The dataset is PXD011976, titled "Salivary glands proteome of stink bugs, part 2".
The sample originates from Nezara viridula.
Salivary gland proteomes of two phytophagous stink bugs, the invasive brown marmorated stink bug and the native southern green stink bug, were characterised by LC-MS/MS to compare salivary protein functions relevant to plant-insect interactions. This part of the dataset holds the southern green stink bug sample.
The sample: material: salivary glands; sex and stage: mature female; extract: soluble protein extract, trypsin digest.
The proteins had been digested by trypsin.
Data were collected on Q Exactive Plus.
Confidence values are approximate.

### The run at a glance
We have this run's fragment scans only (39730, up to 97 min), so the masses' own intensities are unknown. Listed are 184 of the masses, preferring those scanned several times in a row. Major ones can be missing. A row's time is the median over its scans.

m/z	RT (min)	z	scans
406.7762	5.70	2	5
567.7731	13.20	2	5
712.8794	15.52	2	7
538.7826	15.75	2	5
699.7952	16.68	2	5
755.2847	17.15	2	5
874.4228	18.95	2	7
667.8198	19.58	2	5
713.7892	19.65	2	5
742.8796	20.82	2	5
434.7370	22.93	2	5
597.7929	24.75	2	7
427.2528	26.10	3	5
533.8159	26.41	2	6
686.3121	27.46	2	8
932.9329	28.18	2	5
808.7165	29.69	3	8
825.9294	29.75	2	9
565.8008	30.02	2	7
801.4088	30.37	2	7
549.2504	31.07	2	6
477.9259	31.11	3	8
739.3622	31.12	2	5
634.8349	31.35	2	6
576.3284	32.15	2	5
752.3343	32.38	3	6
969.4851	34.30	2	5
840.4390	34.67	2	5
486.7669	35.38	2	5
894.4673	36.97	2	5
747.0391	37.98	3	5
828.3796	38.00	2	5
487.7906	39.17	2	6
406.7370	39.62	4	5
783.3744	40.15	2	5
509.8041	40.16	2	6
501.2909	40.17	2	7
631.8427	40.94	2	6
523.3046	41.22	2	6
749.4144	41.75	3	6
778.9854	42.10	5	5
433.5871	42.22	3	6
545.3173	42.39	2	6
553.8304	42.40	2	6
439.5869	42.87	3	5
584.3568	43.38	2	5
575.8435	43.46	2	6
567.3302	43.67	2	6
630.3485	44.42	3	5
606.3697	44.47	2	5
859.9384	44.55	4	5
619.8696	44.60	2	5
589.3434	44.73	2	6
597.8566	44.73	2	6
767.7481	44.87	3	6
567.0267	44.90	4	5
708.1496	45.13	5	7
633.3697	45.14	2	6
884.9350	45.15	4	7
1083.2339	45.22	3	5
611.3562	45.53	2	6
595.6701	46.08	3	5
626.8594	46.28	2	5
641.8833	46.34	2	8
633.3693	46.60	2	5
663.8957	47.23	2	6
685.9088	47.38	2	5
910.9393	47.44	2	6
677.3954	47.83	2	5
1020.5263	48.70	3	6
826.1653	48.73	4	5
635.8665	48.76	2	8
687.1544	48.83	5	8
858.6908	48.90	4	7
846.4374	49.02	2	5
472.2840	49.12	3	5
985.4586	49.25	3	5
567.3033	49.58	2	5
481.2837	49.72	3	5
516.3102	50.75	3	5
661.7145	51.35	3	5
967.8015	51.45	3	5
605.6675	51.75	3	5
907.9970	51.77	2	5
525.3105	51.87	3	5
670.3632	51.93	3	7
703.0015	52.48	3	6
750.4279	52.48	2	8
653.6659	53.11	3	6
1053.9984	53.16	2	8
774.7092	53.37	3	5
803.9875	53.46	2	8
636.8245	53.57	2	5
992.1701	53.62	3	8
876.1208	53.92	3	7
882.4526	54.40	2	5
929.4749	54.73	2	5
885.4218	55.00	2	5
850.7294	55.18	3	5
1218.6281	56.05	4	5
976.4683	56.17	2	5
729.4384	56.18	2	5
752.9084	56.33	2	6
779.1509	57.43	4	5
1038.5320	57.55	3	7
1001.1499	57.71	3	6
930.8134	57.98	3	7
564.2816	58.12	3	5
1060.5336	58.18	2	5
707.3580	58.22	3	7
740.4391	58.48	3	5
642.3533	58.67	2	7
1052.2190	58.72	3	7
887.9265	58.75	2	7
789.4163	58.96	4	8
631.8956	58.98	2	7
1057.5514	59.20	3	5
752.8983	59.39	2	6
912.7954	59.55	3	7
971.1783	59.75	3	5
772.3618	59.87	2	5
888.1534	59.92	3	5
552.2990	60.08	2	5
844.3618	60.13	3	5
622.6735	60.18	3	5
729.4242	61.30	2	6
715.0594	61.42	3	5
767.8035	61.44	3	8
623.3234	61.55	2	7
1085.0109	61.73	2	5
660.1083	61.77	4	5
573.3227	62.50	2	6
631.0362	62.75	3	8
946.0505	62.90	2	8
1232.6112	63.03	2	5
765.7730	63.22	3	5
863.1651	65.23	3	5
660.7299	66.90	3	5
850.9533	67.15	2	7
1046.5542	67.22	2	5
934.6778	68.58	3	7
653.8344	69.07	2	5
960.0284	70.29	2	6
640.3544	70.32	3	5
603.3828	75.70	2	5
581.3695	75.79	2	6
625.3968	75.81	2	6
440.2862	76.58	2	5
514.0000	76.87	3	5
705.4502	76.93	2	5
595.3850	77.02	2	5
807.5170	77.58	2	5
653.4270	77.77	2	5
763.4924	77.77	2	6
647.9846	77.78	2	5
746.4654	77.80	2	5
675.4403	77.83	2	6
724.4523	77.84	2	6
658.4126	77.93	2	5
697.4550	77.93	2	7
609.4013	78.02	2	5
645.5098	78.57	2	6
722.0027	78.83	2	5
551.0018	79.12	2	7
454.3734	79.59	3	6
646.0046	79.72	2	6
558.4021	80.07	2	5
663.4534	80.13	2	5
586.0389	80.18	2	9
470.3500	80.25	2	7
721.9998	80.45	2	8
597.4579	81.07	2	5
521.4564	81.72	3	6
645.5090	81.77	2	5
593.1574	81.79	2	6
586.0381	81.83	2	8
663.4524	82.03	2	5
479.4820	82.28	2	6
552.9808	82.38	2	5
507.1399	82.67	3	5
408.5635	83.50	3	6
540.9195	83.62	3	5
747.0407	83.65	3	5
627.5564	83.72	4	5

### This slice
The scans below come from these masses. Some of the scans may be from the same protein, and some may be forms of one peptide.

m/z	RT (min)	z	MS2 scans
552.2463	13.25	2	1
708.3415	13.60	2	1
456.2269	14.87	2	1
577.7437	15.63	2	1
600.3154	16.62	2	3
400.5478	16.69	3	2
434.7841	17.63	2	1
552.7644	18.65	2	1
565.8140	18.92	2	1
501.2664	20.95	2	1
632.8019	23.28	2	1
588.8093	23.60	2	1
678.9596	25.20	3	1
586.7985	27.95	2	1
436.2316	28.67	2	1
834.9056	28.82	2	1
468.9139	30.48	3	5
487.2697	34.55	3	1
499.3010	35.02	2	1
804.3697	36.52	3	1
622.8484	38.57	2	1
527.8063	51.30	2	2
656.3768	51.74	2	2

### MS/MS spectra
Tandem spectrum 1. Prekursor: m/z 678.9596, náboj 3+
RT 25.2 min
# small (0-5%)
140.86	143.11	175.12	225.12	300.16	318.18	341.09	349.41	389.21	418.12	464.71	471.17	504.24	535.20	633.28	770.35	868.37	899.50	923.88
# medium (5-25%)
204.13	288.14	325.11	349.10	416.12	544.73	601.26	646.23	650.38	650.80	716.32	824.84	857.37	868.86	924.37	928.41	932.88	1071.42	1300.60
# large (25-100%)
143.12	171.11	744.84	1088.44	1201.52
Peaks accounted for:
143.12  a2
171.11  b2
204.13  y2
288.14  internal GMV
300.16  b3
318.18  y3
349.10  internal C[+57.0215]GM
389.21  y4
464.71  y9++
504.24  y5
544.73  y10++
601.26  y11++
633.28  y6
650.80  y12++
716.32  y13++
744.84  y14++
770.35  y7
824.84  y15++
857.37  y8
868.37  y16++
923.88  y17-H2O++
924.37  y17-NH3++
928.41  y9
932.88  y17++
1071.42  y10-NH3
1088.44  y10
1201.52  y11
1300.60  y12
Proposed peptide: GIESC[+57.0215]GMVLC[+57.0215]ASHEDANGK
Probability: 99%
Source protein: Tyrosine--tRNA ligase (NEZAVI_LOCUS1109, A0A9P0GVV7)

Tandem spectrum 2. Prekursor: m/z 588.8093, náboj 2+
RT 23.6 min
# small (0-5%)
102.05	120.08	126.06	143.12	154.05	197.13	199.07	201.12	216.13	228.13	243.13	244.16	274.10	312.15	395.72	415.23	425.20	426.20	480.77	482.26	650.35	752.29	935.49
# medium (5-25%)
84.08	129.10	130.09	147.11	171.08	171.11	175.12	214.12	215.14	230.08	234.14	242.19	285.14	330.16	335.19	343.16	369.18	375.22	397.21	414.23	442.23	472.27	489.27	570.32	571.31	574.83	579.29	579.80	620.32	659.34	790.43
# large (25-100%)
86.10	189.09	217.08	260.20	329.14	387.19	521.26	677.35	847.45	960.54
Peaks accounted for:
84.08  imm(K-NH3)
86.10  imm(L/I)
102.05  imm(E)
129.10  y1-H2O
130.09  y1-NH3
143.12  internal LG-CO
147.11  y1
171.11  internal LG
189.09  a2
199.07  b2-H2O
214.12  internal GVG
215.14  internal EL-CO
216.13  y2-H2O
217.08  b2
228.13  internal GIG
234.14  y2
243.13  internal EL
312.15  b3-H2O
330.16  b3
335.19  y3
343.16  internal GVGE
369.18  b4-H2O
387.19  b4
395.72  y8++
480.77  y10++
482.26  b5-H2O
521.26  y5
579.80  parent-H2O++
620.32  y6
659.34  y7-H2O
677.35  y7
790.43  y8
847.45  y9
960.54  y10
Proposed peptide: SELGIGVGETSK
Probability: 99%
Source protein: NADH dehydrogenase [ubiquinone] flavoprotein 2, mitochondrial (NEZAVI_LOCUS9012, A0A9P0HCY7)

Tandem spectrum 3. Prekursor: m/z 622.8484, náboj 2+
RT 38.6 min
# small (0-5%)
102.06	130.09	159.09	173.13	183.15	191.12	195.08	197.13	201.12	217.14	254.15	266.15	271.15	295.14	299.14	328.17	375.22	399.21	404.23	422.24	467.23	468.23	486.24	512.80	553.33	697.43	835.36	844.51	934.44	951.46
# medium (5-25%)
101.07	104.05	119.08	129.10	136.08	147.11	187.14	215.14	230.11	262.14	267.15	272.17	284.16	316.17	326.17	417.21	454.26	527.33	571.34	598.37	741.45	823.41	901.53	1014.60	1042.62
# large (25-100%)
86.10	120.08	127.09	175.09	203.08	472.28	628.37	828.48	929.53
Peaks accounted for:
86.10  imm(L/I)
104.05  imm(M)
129.10  y1-H2O
130.09  y1-NH3
147.11  y1
173.13  internal SI-CO
175.09  a2
187.14  internal LT-CO
197.13  internal VP
201.12  internal SI
203.08  b2
215.14  internal LT
254.15  internal GVP
262.14  y2
316.17  b3
326.17  internal PLD
375.22  y3
399.21  b4-H2O
417.21  b4
454.26  y4-H2O
472.28  y4
486.24  b5-H2O
512.80  y10-H2O++
553.33  y5-H2O
571.34  y5
628.37  y6
741.45  y7
828.48  y8
929.53  y9
1042.62  y10
Proposed peptide: AMLTSIGVPLDK
Probability: 99%
Source protein: Tyrosine--tRNA ligase (NEZAVI_LOCUS1109, A0A9P0GVV7)

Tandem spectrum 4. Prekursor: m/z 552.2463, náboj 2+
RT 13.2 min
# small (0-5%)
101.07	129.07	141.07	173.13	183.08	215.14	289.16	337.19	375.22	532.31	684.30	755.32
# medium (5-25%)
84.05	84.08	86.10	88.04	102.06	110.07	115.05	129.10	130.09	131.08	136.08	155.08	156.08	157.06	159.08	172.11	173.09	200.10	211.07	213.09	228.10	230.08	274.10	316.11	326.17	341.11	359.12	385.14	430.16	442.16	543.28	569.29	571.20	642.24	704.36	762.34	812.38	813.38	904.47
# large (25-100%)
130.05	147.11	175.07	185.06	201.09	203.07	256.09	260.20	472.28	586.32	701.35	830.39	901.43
Peaks accounted for:
84.05  imm(E-H2O)
84.08  imm(K-NH3)
86.10  imm(L/I)
88.04  a1
102.06  imm(E)
129.10  y1-H2O
130.09  y1-NH3
131.08  internal SA-CO
141.07  internal SA-H2O
147.11  y1
159.08  internal SA
173.09  internal AE-CO
175.07  a2
183.08  internal AE-H2O
185.06  b2-H2O
201.09  internal AE
203.07  b2
213.09  internal PD
230.08  internal DN
256.09  b3-H2O
260.20  y2
274.10  b3
316.11  internal AED
326.17  internal PDI
341.11  internal EDN-H2O
359.12  internal EDN
375.22  y3
385.14  b4-H2O
430.16  internal AEDN
442.16  internal DNPD
472.28  y4
569.29  y5-NH3
586.32  y5
701.35  y6
812.38  y7-H2O
830.39  y7
901.43  y8
Proposed peptide: DSAEDNPDIK
Probability: 99%
Source protein: NADH dehydrogenase [ubiquinone] flavoprotein 2, mitochondrial (NEZAVI_LOCUS9012, A0A9P0HCY7)

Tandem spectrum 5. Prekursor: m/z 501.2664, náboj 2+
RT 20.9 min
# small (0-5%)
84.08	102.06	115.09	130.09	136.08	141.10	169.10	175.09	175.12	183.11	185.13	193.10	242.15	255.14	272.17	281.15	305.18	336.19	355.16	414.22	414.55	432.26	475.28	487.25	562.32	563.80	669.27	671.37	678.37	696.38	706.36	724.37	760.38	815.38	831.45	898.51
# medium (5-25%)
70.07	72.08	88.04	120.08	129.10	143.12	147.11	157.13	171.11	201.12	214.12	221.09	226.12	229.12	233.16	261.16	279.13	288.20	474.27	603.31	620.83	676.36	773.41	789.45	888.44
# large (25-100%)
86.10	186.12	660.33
Peaks accounted for:
70.07  imm(P)
86.10  imm(L/I)
88.04  imm(D)
102.06  imm(E)
143.12  internal LG-CO
171.11  internal LG
175.12  y1
201.12  a2
229.12  b2
255.14  y2-NH3
272.17  y2
474.27  y4
603.31  y5
660.33  y6
773.41  y7
888.44  y8
Proposed peptide: IDLGETTPR
Probability: 99%
Source protein: Tyrosine--tRNA ligase (NEZAVI_LOCUS1109, A0A9P0GVV7)

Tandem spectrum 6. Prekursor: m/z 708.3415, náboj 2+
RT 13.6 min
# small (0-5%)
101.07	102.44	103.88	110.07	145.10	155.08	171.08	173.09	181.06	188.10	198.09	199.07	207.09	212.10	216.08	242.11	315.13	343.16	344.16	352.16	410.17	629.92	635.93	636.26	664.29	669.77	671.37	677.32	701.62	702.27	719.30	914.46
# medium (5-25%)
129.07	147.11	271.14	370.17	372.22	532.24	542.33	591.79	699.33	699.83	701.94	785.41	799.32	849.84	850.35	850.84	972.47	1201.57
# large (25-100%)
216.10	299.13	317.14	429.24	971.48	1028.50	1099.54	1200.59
Peaks accounted for:
101.07  imm(Q)
129.07  internal AG
145.10  internal TA-CO
147.11  y1
155.08  internal GP
173.09  internal TA
188.10  a2
198.09  b2-H2O
199.07  b2-NH3
216.10  b2
299.13  b3-H2O
317.14  b3
344.16  internal NTAG
370.17  b4-H2O
372.22  y3
429.24  y4
542.33  y5
591.79  y12-H2O++
671.37  y6
699.33  parent-H2O++
699.83  parent-NH3++
785.41  y7
914.46  y8
971.48  y9
1028.50  y10
1099.54  y11
1200.59  y12
Proposed peptide: TNTAGGENEIGPQK
Probability: 99%
Source protein: Tyrosine--tRNA ligase (NEZAVI_LOCUS1109, A0A9P0GVV7)

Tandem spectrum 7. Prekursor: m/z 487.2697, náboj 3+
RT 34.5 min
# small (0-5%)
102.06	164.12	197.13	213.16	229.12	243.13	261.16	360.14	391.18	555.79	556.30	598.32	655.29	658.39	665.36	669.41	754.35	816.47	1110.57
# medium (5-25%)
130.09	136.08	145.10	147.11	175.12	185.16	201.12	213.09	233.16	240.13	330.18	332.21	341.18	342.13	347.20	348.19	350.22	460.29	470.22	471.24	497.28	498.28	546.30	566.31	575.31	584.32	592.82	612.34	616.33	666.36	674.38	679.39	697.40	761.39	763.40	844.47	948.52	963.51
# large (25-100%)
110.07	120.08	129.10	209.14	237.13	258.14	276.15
Peaks accounted for:
102.06  imm(E)
110.07  imm(H)
120.08  imm(F)
129.10  y1-H2O
130.09  y1-NH3
147.11  y1
185.16  internal VI-CO
201.12  internal SL
209.14  a2
213.09  internal PD
213.16  internal VI
233.16  internal IF-CO
237.13  b2
258.14  y2-H2O
261.16  internal IF
276.15  y2
330.18  internal IFS-H2O
332.21  b3-H2O
341.18  internal KPD
342.13  internal PDE
348.19  internal IFS
350.22  b3
391.18  y3
470.22  y4-H2O
497.28  b4
555.79  y9++
566.31  b5-H2O
584.32  b5
592.82  b10++
598.32  y5-H2O
612.34  y10++
616.33  y5
669.41  a6
679.39  b6-H2O
697.40  b6
763.40  y6
816.47  a7
844.47  b7
963.51  y8
1110.57  y9
Proposed peptide: HVIFSLFKPDEK
Probability: 99%
Source protein: Tyrosine--tRNA ligase (NEZAVI_LOCUS1109, A0A9P0GVV7)
Probably co-isolated: VPVSNVSVVDLTAR [z=3] - y1 175.12, b2 197.13, y3 347.20, y4 460.29, y5 575.31, y6 674.38

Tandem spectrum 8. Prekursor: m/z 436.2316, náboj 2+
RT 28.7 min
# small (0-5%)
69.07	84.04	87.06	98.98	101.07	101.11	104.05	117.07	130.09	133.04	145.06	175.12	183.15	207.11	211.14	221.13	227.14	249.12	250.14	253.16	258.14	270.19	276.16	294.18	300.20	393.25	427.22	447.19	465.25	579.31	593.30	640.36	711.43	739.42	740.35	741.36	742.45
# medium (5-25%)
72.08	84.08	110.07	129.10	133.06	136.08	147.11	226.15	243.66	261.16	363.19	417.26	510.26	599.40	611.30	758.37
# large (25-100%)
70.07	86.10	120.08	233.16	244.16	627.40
Peaks accounted for:
84.04  imm(E-H2O)
84.08  imm(K-NH3)
86.10  imm(L/I)
101.11  imm(K)
120.08  imm(F)
129.10  y1-H2O
130.09  y1-NH3
147.11  y1
221.13  internal FT-CO
233.16  a2
249.12  internal FT
258.14  y2-H2O
261.16  b2
276.16  y2
363.19  y3
510.26  y4
593.30  y5-H2O
611.30  y5
758.37  y6
Proposed peptide: IFTFSEK
Probability: 99%
Source protein: Tyrosine--tRNA ligase (NEZAVI_LOCUS1109, A0A9P0GVV7)

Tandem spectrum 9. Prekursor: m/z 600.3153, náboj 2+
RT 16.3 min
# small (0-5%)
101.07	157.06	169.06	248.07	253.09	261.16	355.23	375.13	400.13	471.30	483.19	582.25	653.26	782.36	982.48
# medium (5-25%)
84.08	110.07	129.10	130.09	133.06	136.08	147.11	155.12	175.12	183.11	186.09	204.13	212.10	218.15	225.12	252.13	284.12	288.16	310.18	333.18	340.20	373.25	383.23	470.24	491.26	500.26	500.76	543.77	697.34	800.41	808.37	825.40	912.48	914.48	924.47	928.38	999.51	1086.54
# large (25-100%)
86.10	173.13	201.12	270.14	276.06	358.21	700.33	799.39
Peaks accounted for:
84.08  imm(K-NH3)
86.10  imm(L/I)
110.07  imm(H)
129.10  y1-H2O
130.09  y1-NH3
147.11  y1
173.13  a2
183.11  b2-H2O
201.12  b2
218.15  y2
253.09  internal HD
270.14  b3-H2O
288.16  b3
333.18  y3
383.23  b4-H2O
470.24  y4
491.26  y9-H2O++
500.26  y9++
543.77  y10++
582.25  y5-NH3
700.33  y6
782.36  y7-NH3
799.39  y7
912.48  y8
982.48  b9
999.51  y9
1086.54  y10
Proposed peptide: LSSIVTEHDAK
Probability: 99%
Source protein: Tyrosine--tRNA ligase (NEZAVI_LOCUS1109, A0A9P0GVV7)

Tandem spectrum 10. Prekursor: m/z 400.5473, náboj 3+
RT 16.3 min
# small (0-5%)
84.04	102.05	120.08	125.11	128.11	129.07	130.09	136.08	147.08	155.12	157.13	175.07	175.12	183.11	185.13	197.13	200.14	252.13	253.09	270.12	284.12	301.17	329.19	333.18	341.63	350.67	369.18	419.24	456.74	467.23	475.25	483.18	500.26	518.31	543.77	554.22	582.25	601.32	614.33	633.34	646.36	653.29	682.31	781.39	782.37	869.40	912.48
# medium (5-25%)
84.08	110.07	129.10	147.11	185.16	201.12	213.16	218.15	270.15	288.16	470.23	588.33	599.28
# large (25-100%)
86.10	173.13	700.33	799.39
The same neutral mass as scan 9, in a different charge state and at about the same time. The peaks in common include scan 9's y2, y3, y4, y6, y7, y8, y9++ and y10++.
Peaks accounted for:
84.04  imm(E-H2O)
84.08  imm(K-NH3)
86.10  imm(L/I)
102.05  imm(E)
110.07  imm(H)
129.10  y1-H2O
130.09  y1-NH3
147.08  internal SS-CO
147.11  y1
173.13  a2
175.07  internal SS
183.11  b2-H2O
185.16  internal IV-CO
200.14  y2-H2O
201.12  b2
213.16  internal IV
218.15  y2
253.09  internal HD
270.15  b3-H2O
288.16  b3
333.18  y3
350.67  y6++
456.74  y8++
470.23  y4
483.18  internal TEHD
500.26  y9++
543.77  y10++
582.25  y5-NH3
599.28  y5
700.33  y6
781.39  y7-H2O
782.37  y7-NH3
799.39  y7
912.48  y8
Proposed peptide: LSSIVTEHDAK
Probability: 99%
Source protein: Tyrosine--tRNA ligase (NEZAVI_LOCUS1109, A0A9P0GVV7)

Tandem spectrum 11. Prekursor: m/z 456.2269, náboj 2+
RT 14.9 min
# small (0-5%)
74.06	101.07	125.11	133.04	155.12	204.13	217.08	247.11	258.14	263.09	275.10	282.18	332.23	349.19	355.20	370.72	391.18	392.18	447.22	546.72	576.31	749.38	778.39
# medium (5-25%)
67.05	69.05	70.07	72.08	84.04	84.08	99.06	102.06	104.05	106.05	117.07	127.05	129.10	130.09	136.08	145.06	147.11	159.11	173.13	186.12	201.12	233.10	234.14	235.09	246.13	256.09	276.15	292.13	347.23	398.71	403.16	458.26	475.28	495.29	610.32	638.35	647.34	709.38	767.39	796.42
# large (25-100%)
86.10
Peaks accounted for:
84.04  imm(E-H2O)
84.08  imm(K-NH3)
86.10  imm(L/I)
101.07  imm(Q)
102.06  imm(E)
117.07  a2
127.05  b2-H2O
129.10  y1-H2O
130.09  y1-NH3
136.08  imm(Y)
145.06  b2
147.11  y1
173.13  internal LS-CO
201.12  internal LS
217.08  internal SE
234.14  y2
256.09  b3-H2O
292.13  internal YQ
347.23  y3
447.22  parent-H2O++
458.26  y4-NH3
475.28  y4
638.35  y5
749.38  y6-H2O
767.39  y6
Proposed peptide: GSEYQLSK
Probability: 99%
Source protein: Tyrosine--tRNA ligase (NEZAVI_LOCUS1109, A0A9P0GVV7)

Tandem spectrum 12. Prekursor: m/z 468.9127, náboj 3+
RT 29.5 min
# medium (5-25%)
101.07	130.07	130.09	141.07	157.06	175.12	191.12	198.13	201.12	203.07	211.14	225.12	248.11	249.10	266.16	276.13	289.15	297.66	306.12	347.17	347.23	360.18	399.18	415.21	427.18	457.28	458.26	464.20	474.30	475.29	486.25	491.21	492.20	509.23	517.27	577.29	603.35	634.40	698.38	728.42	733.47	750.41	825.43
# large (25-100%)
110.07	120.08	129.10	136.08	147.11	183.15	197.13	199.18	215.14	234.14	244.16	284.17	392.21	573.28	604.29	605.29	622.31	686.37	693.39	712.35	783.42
Peaks accounted for:
101.07  a1
110.07  imm(H)
129.10  y1-H2O
130.09  y1-NH3
147.11  y1
248.11  b2-H2O
249.10  b2-NH3
266.16  y2-H2O
284.17  y2
306.12  b3-NH3
360.18  b6++
392.21  y7++
415.21  y3
427.18  internal SAMH
486.25  y4
491.21  b4-H2O
492.20  b4-NH3
509.23  b4
573.28  y5
604.29  b5-H2O
605.29  b5-NH3
622.31  b5
686.37  y6
783.42  y7
Proposed peptide: QHGWLPISAMHK
Probability: 99%
Source protein: NADH dehydrogenase [ubiquinone] flavoprotein 2, mitochondrial (NEZAVI_LOCUS9012, A0A9P0HCY7)

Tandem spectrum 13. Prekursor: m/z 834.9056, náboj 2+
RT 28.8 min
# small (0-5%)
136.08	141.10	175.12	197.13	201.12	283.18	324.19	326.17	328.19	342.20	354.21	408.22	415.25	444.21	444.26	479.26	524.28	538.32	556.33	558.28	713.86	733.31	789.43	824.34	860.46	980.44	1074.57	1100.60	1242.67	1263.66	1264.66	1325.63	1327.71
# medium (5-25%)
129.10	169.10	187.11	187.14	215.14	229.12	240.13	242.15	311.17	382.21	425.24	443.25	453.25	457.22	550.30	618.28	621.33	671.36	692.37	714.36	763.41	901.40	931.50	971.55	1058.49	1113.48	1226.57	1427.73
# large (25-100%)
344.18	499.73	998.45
Peaks accounted for:
141.10  internal PA-CO
169.10  internal PA
175.12  y1
187.14  a2
197.13  b2-H2O
201.12  internal EV-CO
215.14  b2
229.12  internal EV
324.19  internal IEV-H2O
326.17  b3-H2O
328.19  internal VLD
342.20  internal IEV
344.18  b3
415.25  a4
425.24  b4-H2O
443.25  b4
499.73  y10++
538.32  b5-H2O
556.33  b5
618.28  y6
671.36  b6
733.31  y7
901.40  y9
980.44  y10-H2O
998.45  y10
1113.48  y11
1226.57  y12
1325.63  y13
Proposed peptide: TIEVLDPPADSSPGDR
Probability: 99%
Source protein: Tyrosine--tRNA ligase (NEZAVI_LOCUS1109, A0A9P0GVV7)

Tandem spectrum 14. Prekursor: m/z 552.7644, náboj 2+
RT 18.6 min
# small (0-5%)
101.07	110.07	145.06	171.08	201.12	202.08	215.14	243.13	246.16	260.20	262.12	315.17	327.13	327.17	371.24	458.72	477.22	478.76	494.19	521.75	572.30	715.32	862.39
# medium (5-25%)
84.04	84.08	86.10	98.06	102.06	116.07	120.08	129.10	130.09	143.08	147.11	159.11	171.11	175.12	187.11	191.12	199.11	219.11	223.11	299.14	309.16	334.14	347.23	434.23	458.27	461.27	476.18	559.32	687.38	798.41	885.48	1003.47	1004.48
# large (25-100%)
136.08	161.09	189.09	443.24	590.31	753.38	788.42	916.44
Peaks accounted for:
84.04  imm(E-H2O)
84.08  imm(K-NH3)
86.10  imm(L/I)
102.06  imm(E)
129.10  y1-H2O
130.09  y1-NH3
136.08  imm(Y)
147.11  y1
161.09  a2
171.08  b2-H2O
189.09  b2
201.12  internal SI
202.08  internal NS
260.20  y2
299.14  internal YY-CO
315.17  internal NSI
327.13  internal YY
334.14  b3-H2O
347.23  y3
458.72  y7++
461.27  y4
494.19  internal YENS
572.30  y5-H2O
590.31  y5
753.38  y6
916.44  y7
1003.47  y8
Proposed peptide: TSYYENSIK
Probability: 99%
Source protein: Tyrosine--tRNA ligase (NEZAVI_LOCUS1109, A0A9P0GVV7)

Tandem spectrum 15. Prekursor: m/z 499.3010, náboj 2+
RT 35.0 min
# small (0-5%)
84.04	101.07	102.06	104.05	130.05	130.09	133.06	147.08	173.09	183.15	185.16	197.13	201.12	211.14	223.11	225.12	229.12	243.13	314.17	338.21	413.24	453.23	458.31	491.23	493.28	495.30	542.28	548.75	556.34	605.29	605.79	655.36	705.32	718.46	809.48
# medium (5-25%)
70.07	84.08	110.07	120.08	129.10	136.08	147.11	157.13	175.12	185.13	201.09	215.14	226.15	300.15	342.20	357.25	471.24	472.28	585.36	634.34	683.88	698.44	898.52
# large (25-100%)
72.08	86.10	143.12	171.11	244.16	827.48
Peaks accounted for:
70.07  imm(P)
72.08  imm(V)
84.04  imm(E-H2O)
84.08  imm(K-NH3)
86.10  imm(L/I)
102.06  imm(E)
129.10  y1-H2O
130.09  y1-NH3
143.12  a2
147.11  y1
171.11  b2
173.09  internal AE-CO
183.15  internal LP-CO
201.09  internal AE
201.12  internal LD-CO
211.14  internal LP
215.14  internal EI-CO
225.12  internal EI-H2O
226.15  y2-H2O
229.12  internal LD
243.13  internal EI
244.16  y2
300.15  b3
314.17  internal AEI
342.20  internal ILD
357.25  y3
413.24  b4
471.24  internal EILD
472.28  y4
585.36  y5
698.44  y6
809.48  y7-H2O
827.48  y7
898.52  y8
Proposed peptide: VAEILDLPK
Probability: 99%
Source protein: NADH dehydrogenase [ubiquinone] flavoprotein 2, mitochondrial (NEZAVI_LOCUS9012, A0A9P0HCY7)

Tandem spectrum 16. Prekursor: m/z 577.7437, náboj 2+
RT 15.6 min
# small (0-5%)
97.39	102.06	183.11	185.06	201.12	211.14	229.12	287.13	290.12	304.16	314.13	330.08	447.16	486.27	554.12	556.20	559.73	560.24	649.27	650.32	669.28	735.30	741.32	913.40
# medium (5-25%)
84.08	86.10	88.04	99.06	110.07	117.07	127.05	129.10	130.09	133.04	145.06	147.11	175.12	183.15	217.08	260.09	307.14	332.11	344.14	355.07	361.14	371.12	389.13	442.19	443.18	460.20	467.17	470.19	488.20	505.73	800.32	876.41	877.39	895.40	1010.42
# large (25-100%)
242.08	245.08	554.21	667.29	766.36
Peaks accounted for:
84.08  imm(K-NH3)
86.10  imm(L/I)
88.04  imm(D)
102.06  imm(E)
117.07  a2
127.05  b2-H2O
129.10  y1-H2O
130.09  y1-NH3
133.04  imm(C(cam))
145.06  b2
147.11  y1
183.11  internal LS-H2O
201.12  internal LS
217.08  internal DE-CO
229.12  internal EV
242.08  b3-H2O
245.08  internal DE
260.09  b3
290.12  y2-NH3
307.14  y2
332.11  internal SDE
344.14  internal DEV
361.14  a4
371.12  b4-H2O
389.13  b4
460.20  a5
467.17  y3
470.19  b5-H2O
488.20  b5
554.21  y4
649.27  y5-H2O
667.29  y5
766.36  y6
877.39  y7-H2O
895.40  y7
1010.42  y8
Proposed peptide: GSDEVLSC[+57.0215]C[+57.0215]K
Probability: 99%
Source protein: NADH dehydrogenase [ubiquinone] flavoprotein 2, mitochondrial (NEZAVI_LOCUS9012, A0A9P0HCY7)

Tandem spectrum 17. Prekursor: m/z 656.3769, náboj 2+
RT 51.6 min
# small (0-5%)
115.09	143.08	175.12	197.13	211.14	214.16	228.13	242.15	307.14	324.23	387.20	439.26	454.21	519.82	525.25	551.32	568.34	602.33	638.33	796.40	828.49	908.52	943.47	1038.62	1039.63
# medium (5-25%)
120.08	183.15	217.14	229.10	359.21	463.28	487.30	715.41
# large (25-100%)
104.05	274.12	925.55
Peaks accounted for:
104.05  imm(M)
115.09  a2
143.08  b2
175.12  y1
183.15  internal IP-CO
211.14  internal IP
274.12  b3
324.23  internal IPL
359.21  a4
387.20  b4
439.26  internal PLLD
463.28  y8++
487.30  y4
519.82  y9++
602.33  y5
715.41  y6
828.49  y7
908.52  y8-NH3
925.55  y8
Proposed peptide: AAMIPLLDLAQR
Probability: 99%
Source protein: NADH dehydrogenase [ubiquinone] flavoprotein 2, mitochondrial (NEZAVI_LOCUS9012, A0A9P0HCY7)

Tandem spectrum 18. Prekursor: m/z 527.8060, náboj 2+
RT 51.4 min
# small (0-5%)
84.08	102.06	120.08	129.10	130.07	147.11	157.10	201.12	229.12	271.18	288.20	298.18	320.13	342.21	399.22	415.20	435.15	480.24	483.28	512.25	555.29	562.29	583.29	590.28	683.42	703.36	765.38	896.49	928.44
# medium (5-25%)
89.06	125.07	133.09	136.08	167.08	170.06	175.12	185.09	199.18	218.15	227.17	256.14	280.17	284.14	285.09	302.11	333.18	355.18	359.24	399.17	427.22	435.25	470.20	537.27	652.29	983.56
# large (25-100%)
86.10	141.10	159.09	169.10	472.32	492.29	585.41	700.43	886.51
Peaks accounted for:
86.10  imm(L/I)
141.10  a2
159.09  imm(W)
169.10  b2
175.12  y1
199.18  internal LL-CO
201.12  internal DL-CO
227.17  internal LL
229.12  internal DL
256.14  internal PW-CO
271.18  y2-NH3
284.14  internal PW
288.20  y2
302.11  internal WD
342.21  y3-NH3
355.18  b3
359.24  y3
399.17  internal PWD
415.20  internal WDL
435.25  y7-NH3++
470.20  b4
472.32  y4
483.28  y8-H2O++
492.29  y8++
512.25  internal PWDL
555.29  a5
583.29  b5
585.41  y5
700.43  y6
886.51  y7
983.56  y8
Proposed peptide: APWDLLALR
Probability: 99%
Source protein: Tyrosine--tRNA ligase (NEZAVI_LOCUS1109, A0A9P0GVV7)

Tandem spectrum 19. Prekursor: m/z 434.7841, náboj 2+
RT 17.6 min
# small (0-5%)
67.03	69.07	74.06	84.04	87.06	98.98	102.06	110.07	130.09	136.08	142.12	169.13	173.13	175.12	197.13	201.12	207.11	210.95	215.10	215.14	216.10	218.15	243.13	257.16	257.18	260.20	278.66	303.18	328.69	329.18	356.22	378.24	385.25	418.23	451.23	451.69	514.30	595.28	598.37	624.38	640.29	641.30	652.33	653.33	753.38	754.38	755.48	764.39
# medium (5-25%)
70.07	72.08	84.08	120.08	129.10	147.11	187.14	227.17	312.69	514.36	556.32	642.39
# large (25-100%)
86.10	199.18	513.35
Peaks accounted for:
70.07  imm(P)
84.04  imm(E-H2O)
84.08  imm(K-NH3)
86.10  imm(L/I)
102.06  imm(E)
129.10  y1-H2O
130.09  y1-NH3
147.11  y1
199.18  a2
215.14  internal LE-CO
227.17  b2
243.13  internal LE
257.18  y4++
312.69  y5-H2O++
356.22  b3
378.24  y6++
513.35  y4
624.38  y5-H2O
642.39  y5
755.48  y6
Proposed peptide: LLEPIRK
Probability: 90%
Source protein: Tyrosine--tRNA ligase (NEZAVI_LOCUS1109, A0A9P0GVV7)

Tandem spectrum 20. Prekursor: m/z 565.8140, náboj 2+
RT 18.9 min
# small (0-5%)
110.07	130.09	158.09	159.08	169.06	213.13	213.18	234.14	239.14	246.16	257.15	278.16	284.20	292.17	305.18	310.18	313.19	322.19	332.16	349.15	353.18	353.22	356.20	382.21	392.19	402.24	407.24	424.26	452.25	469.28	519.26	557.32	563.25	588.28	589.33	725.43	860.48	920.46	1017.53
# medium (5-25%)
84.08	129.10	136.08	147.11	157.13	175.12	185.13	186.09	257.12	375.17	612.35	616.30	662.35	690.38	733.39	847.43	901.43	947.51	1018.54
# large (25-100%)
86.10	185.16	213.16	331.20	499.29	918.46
Peaks accounted for:
84.08  imm(K-NH3)
86.10  imm(L/I)
129.10  y1-H2O
130.09  y1-NH3
136.08  imm(Y)
147.11  y1
158.09  internal AN-CO
185.16  a2
186.09  internal AN
213.16  b2
234.14  y2
257.12  internal ANA
284.20  b3
313.19  y3-H2O
331.20  y3
332.16  internal AYP
349.15  internal NAY
353.18  internal PAPS
402.24  y4
452.25  b5-NH3
469.28  b5
499.29  y5
662.35  y6
733.39  y7
847.43  y8
901.43  y9-NH3
918.46  y9
1017.53  y10
Proposed peptide: LVANAYPAPSK
Probability: 99%
Source protein: Tyrosine--tRNA ligase (NEZAVI_LOCUS1109, A0A9P0GVV7)

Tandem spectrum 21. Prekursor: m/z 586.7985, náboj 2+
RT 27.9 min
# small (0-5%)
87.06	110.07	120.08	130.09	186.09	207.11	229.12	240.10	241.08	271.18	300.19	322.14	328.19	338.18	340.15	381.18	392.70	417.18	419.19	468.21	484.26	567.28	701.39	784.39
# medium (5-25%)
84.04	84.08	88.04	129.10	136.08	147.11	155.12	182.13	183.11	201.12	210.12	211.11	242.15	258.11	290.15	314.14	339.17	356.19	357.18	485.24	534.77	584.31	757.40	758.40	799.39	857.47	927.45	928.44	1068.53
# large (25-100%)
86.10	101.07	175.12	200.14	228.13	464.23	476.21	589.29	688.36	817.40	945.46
Peaks accounted for:
84.04  imm(E-H2O)
86.10  imm(L/I)
87.06  a1
88.04  imm(D)
101.07  imm(Q)
175.12  y1
200.14  a2
201.12  internal EV-CO
210.12  b2-H2O
211.11  b2-NH3
228.13  b2
229.12  internal EV
240.10  internal QE-H2O
242.15  internal LQ
258.11  internal QE
290.15  y2
338.18  b3-H2O
339.17  b3-NH3
356.19  b3
419.19  y3
464.23  y8-H2O++
476.21  y4
485.24  b4
567.28  b5-NH3
584.31  b5
589.29  y5
688.36  y6
799.39  y7-H2O
817.40  y7
927.45  y8-H2O
928.44  y8-NH3
945.46  y8
Proposed peptide: NLQEVLGEDR
Probability: 99%
Source protein: Tyrosine--tRNA ligase (NEZAVI_LOCUS1109, A0A9P0GVV7)

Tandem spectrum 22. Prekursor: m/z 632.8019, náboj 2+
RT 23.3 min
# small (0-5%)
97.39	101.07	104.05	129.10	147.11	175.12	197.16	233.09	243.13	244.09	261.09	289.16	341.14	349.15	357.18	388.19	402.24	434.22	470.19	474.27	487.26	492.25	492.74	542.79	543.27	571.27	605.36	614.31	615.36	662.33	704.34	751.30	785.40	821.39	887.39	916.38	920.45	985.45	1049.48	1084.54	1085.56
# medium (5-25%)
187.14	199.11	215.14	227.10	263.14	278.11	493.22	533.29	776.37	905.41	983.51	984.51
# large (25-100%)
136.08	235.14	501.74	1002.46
Peaks accounted for:
104.05  imm(M)
136.08  imm(Y)
175.12  y1
199.11  internal PE-CO
227.10  internal PE
235.14  a2
244.09  internal EN
263.14  b2
289.16  y2
341.14  internal PEN
402.24  y3
470.19  internal PENE
493.22  y8-NH3++
501.74  y8++
533.29  y4
662.33  y5
776.37  y6
905.41  y7
1002.46  y8
Proposed peptide: YVPENEMLNR
Probability: 99%
Source protein: Tyrosine--tRNA ligase (NEZAVI_LOCUS1109, A0A9P0GVV7)

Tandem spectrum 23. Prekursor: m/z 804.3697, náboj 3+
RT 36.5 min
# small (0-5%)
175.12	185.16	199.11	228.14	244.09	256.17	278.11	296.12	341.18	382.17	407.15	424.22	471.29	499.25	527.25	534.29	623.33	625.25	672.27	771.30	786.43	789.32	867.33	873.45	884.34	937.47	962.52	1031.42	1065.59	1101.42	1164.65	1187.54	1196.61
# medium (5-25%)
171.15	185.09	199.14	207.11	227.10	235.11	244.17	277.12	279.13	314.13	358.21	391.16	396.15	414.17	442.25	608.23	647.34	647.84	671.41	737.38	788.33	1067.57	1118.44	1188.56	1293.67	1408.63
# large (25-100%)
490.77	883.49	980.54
Peaks accounted for:
185.09  internal SP
199.11  internal PE-CO
207.11  a2
227.10  internal PE
228.14  internal LN
235.11  b2
244.09  internal EN
244.17  y2
277.12  internal FE
278.11  internal NY
296.12  internal SPE-H2O
314.13  internal SPE
341.18  y3-NH3
358.21  y3
382.17  b3
391.16  internal FEN
407.15  internal ENY
442.25  y8++
471.29  y4
490.77  y9++
534.29  y10++
608.23  b5-NH3
625.25  b5
647.34  y12++
647.84  y12++ isotope
671.41  y6
771.30  b6-NH3
788.33  b6
883.49  y8
980.54  y9
1067.57  y10
1101.42  b9-NH3
1118.44  b9
1196.61  y11
1293.67  y12
Proposed peptide: AYFENYENSPESPPDTVLNPK
Probability: 99%
Source protein: Tyrosine--tRNA ligase (NEZAVI_LOCUS1109, A0A9P0GVV7)

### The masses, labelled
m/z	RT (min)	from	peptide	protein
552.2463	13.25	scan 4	DSAEDNPDIK	NADH dehydrogenase [ubiquinone] flavoprotein 2, mitochondrial (A0A9P0HCY7)
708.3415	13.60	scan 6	TNTAGGENEIGPQK	Tyrosine--tRNA ligase (A0A9P0GVV7)
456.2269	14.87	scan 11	GSEYQLSK	Tyrosine--tRNA ligase (A0A9P0GVV7)
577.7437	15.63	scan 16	GSDEVLSC[+57.0215]C[+57.0215]K	NADH dehydrogenase [ubiquinone] flavoprotein 2, mitochondrial (A0A9P0HCY7)
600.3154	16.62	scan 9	LSSIVTEHDAK	Tyrosine--tRNA ligase (A0A9P0GVV7)
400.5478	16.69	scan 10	LSSIVTEHDAK	Tyrosine--tRNA ligase (A0A9P0GVV7)
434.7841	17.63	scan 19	LLEPIRK	Tyrosine--tRNA ligase (A0A9P0GVV7)
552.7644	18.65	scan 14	TSYYENSIK	Tyrosine--tRNA ligase (A0A9P0GVV7)
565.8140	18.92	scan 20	LVANAYPAPSK	Tyrosine--tRNA ligase (A0A9P0GVV7)
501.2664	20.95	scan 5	IDLGETTPR	Tyrosine--tRNA ligase (A0A9P0GVV7)
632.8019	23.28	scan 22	YVPENEMLNR	Tyrosine--tRNA ligase (A0A9P0GVV7)
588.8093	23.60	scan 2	SELGIGVGETSK	NADH dehydrogenase [ubiquinone] flavoprotein 2, mitochondrial (A0A9P0HCY7)
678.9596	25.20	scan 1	GIESC[+57.0215]GMVLC[+57.0215]ASHEDANGK	Tyrosine--tRNA ligase (A0A9P0GVV7)
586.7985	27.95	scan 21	NLQEVLGEDR	Tyrosine--tRNA ligase (A0A9P0GVV7)
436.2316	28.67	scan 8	IFTFSEK	Tyrosine--tRNA ligase (A0A9P0GVV7)
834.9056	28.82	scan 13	TIEVLDPPADSSPGDR	Tyrosine--tRNA ligase (A0A9P0GVV7)
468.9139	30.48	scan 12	QHGWLPISAMHK	NADH dehydrogenase [ubiquinone] flavoprotein 2, mitochondrial (A0A9P0HCY7)
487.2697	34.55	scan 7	HVIFSLFKPDEK	Tyrosine--tRNA ligase (A0A9P0GVV7)
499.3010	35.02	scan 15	VAEILDLPK	NADH dehydrogenase [ubiquinone] flavoprotein 2, mitochondrial (A0A9P0HCY7)
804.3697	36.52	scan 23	AYFENYENSPESPPDTVLNPK	Tyrosine--tRNA ligase (A0A9P0GVV7)
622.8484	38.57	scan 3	AMLTSIGVPLDK	Tyrosine--tRNA ligase (A0A9P0GVV7)
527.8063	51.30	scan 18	APWDLLALR	Tyrosine--tRNA ligase (A0A9P0GVV7)
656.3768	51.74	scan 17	AAMIPLLDLAQR	NADH dehydrogenase [ubiquinone] flavoprotein 2, mitochondrial (A0A9P0HCY7)

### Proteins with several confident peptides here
- Scans 1, 3, 5, 6, 7, 8, 9, 10, 11, 13, 14, 18, 19, 20, 21, 22 and 23: 16 peptides of Tyrosine--tRNA ligase (NEZAVI_LOCUS1109, A0A9P0GVV7). These scans cover residues 19-28, 87-116, 122-129, 138-148, 193-199, 268-279, 325-331, 341-351, 354-367, 392-400, 409-418 and 433-488 of its 532 residues.
- Scans 2, 4, 12, 15, 16 and 17: 6 peptides of NADH dehydrogenase [ubiquinone] flavoprotein 2, mitochondrial (NEZAVI_LOCUS9012, A0A9P0HCY7). These scans cover residues 36-45, 70-102 and 137-158 of its 241 residues.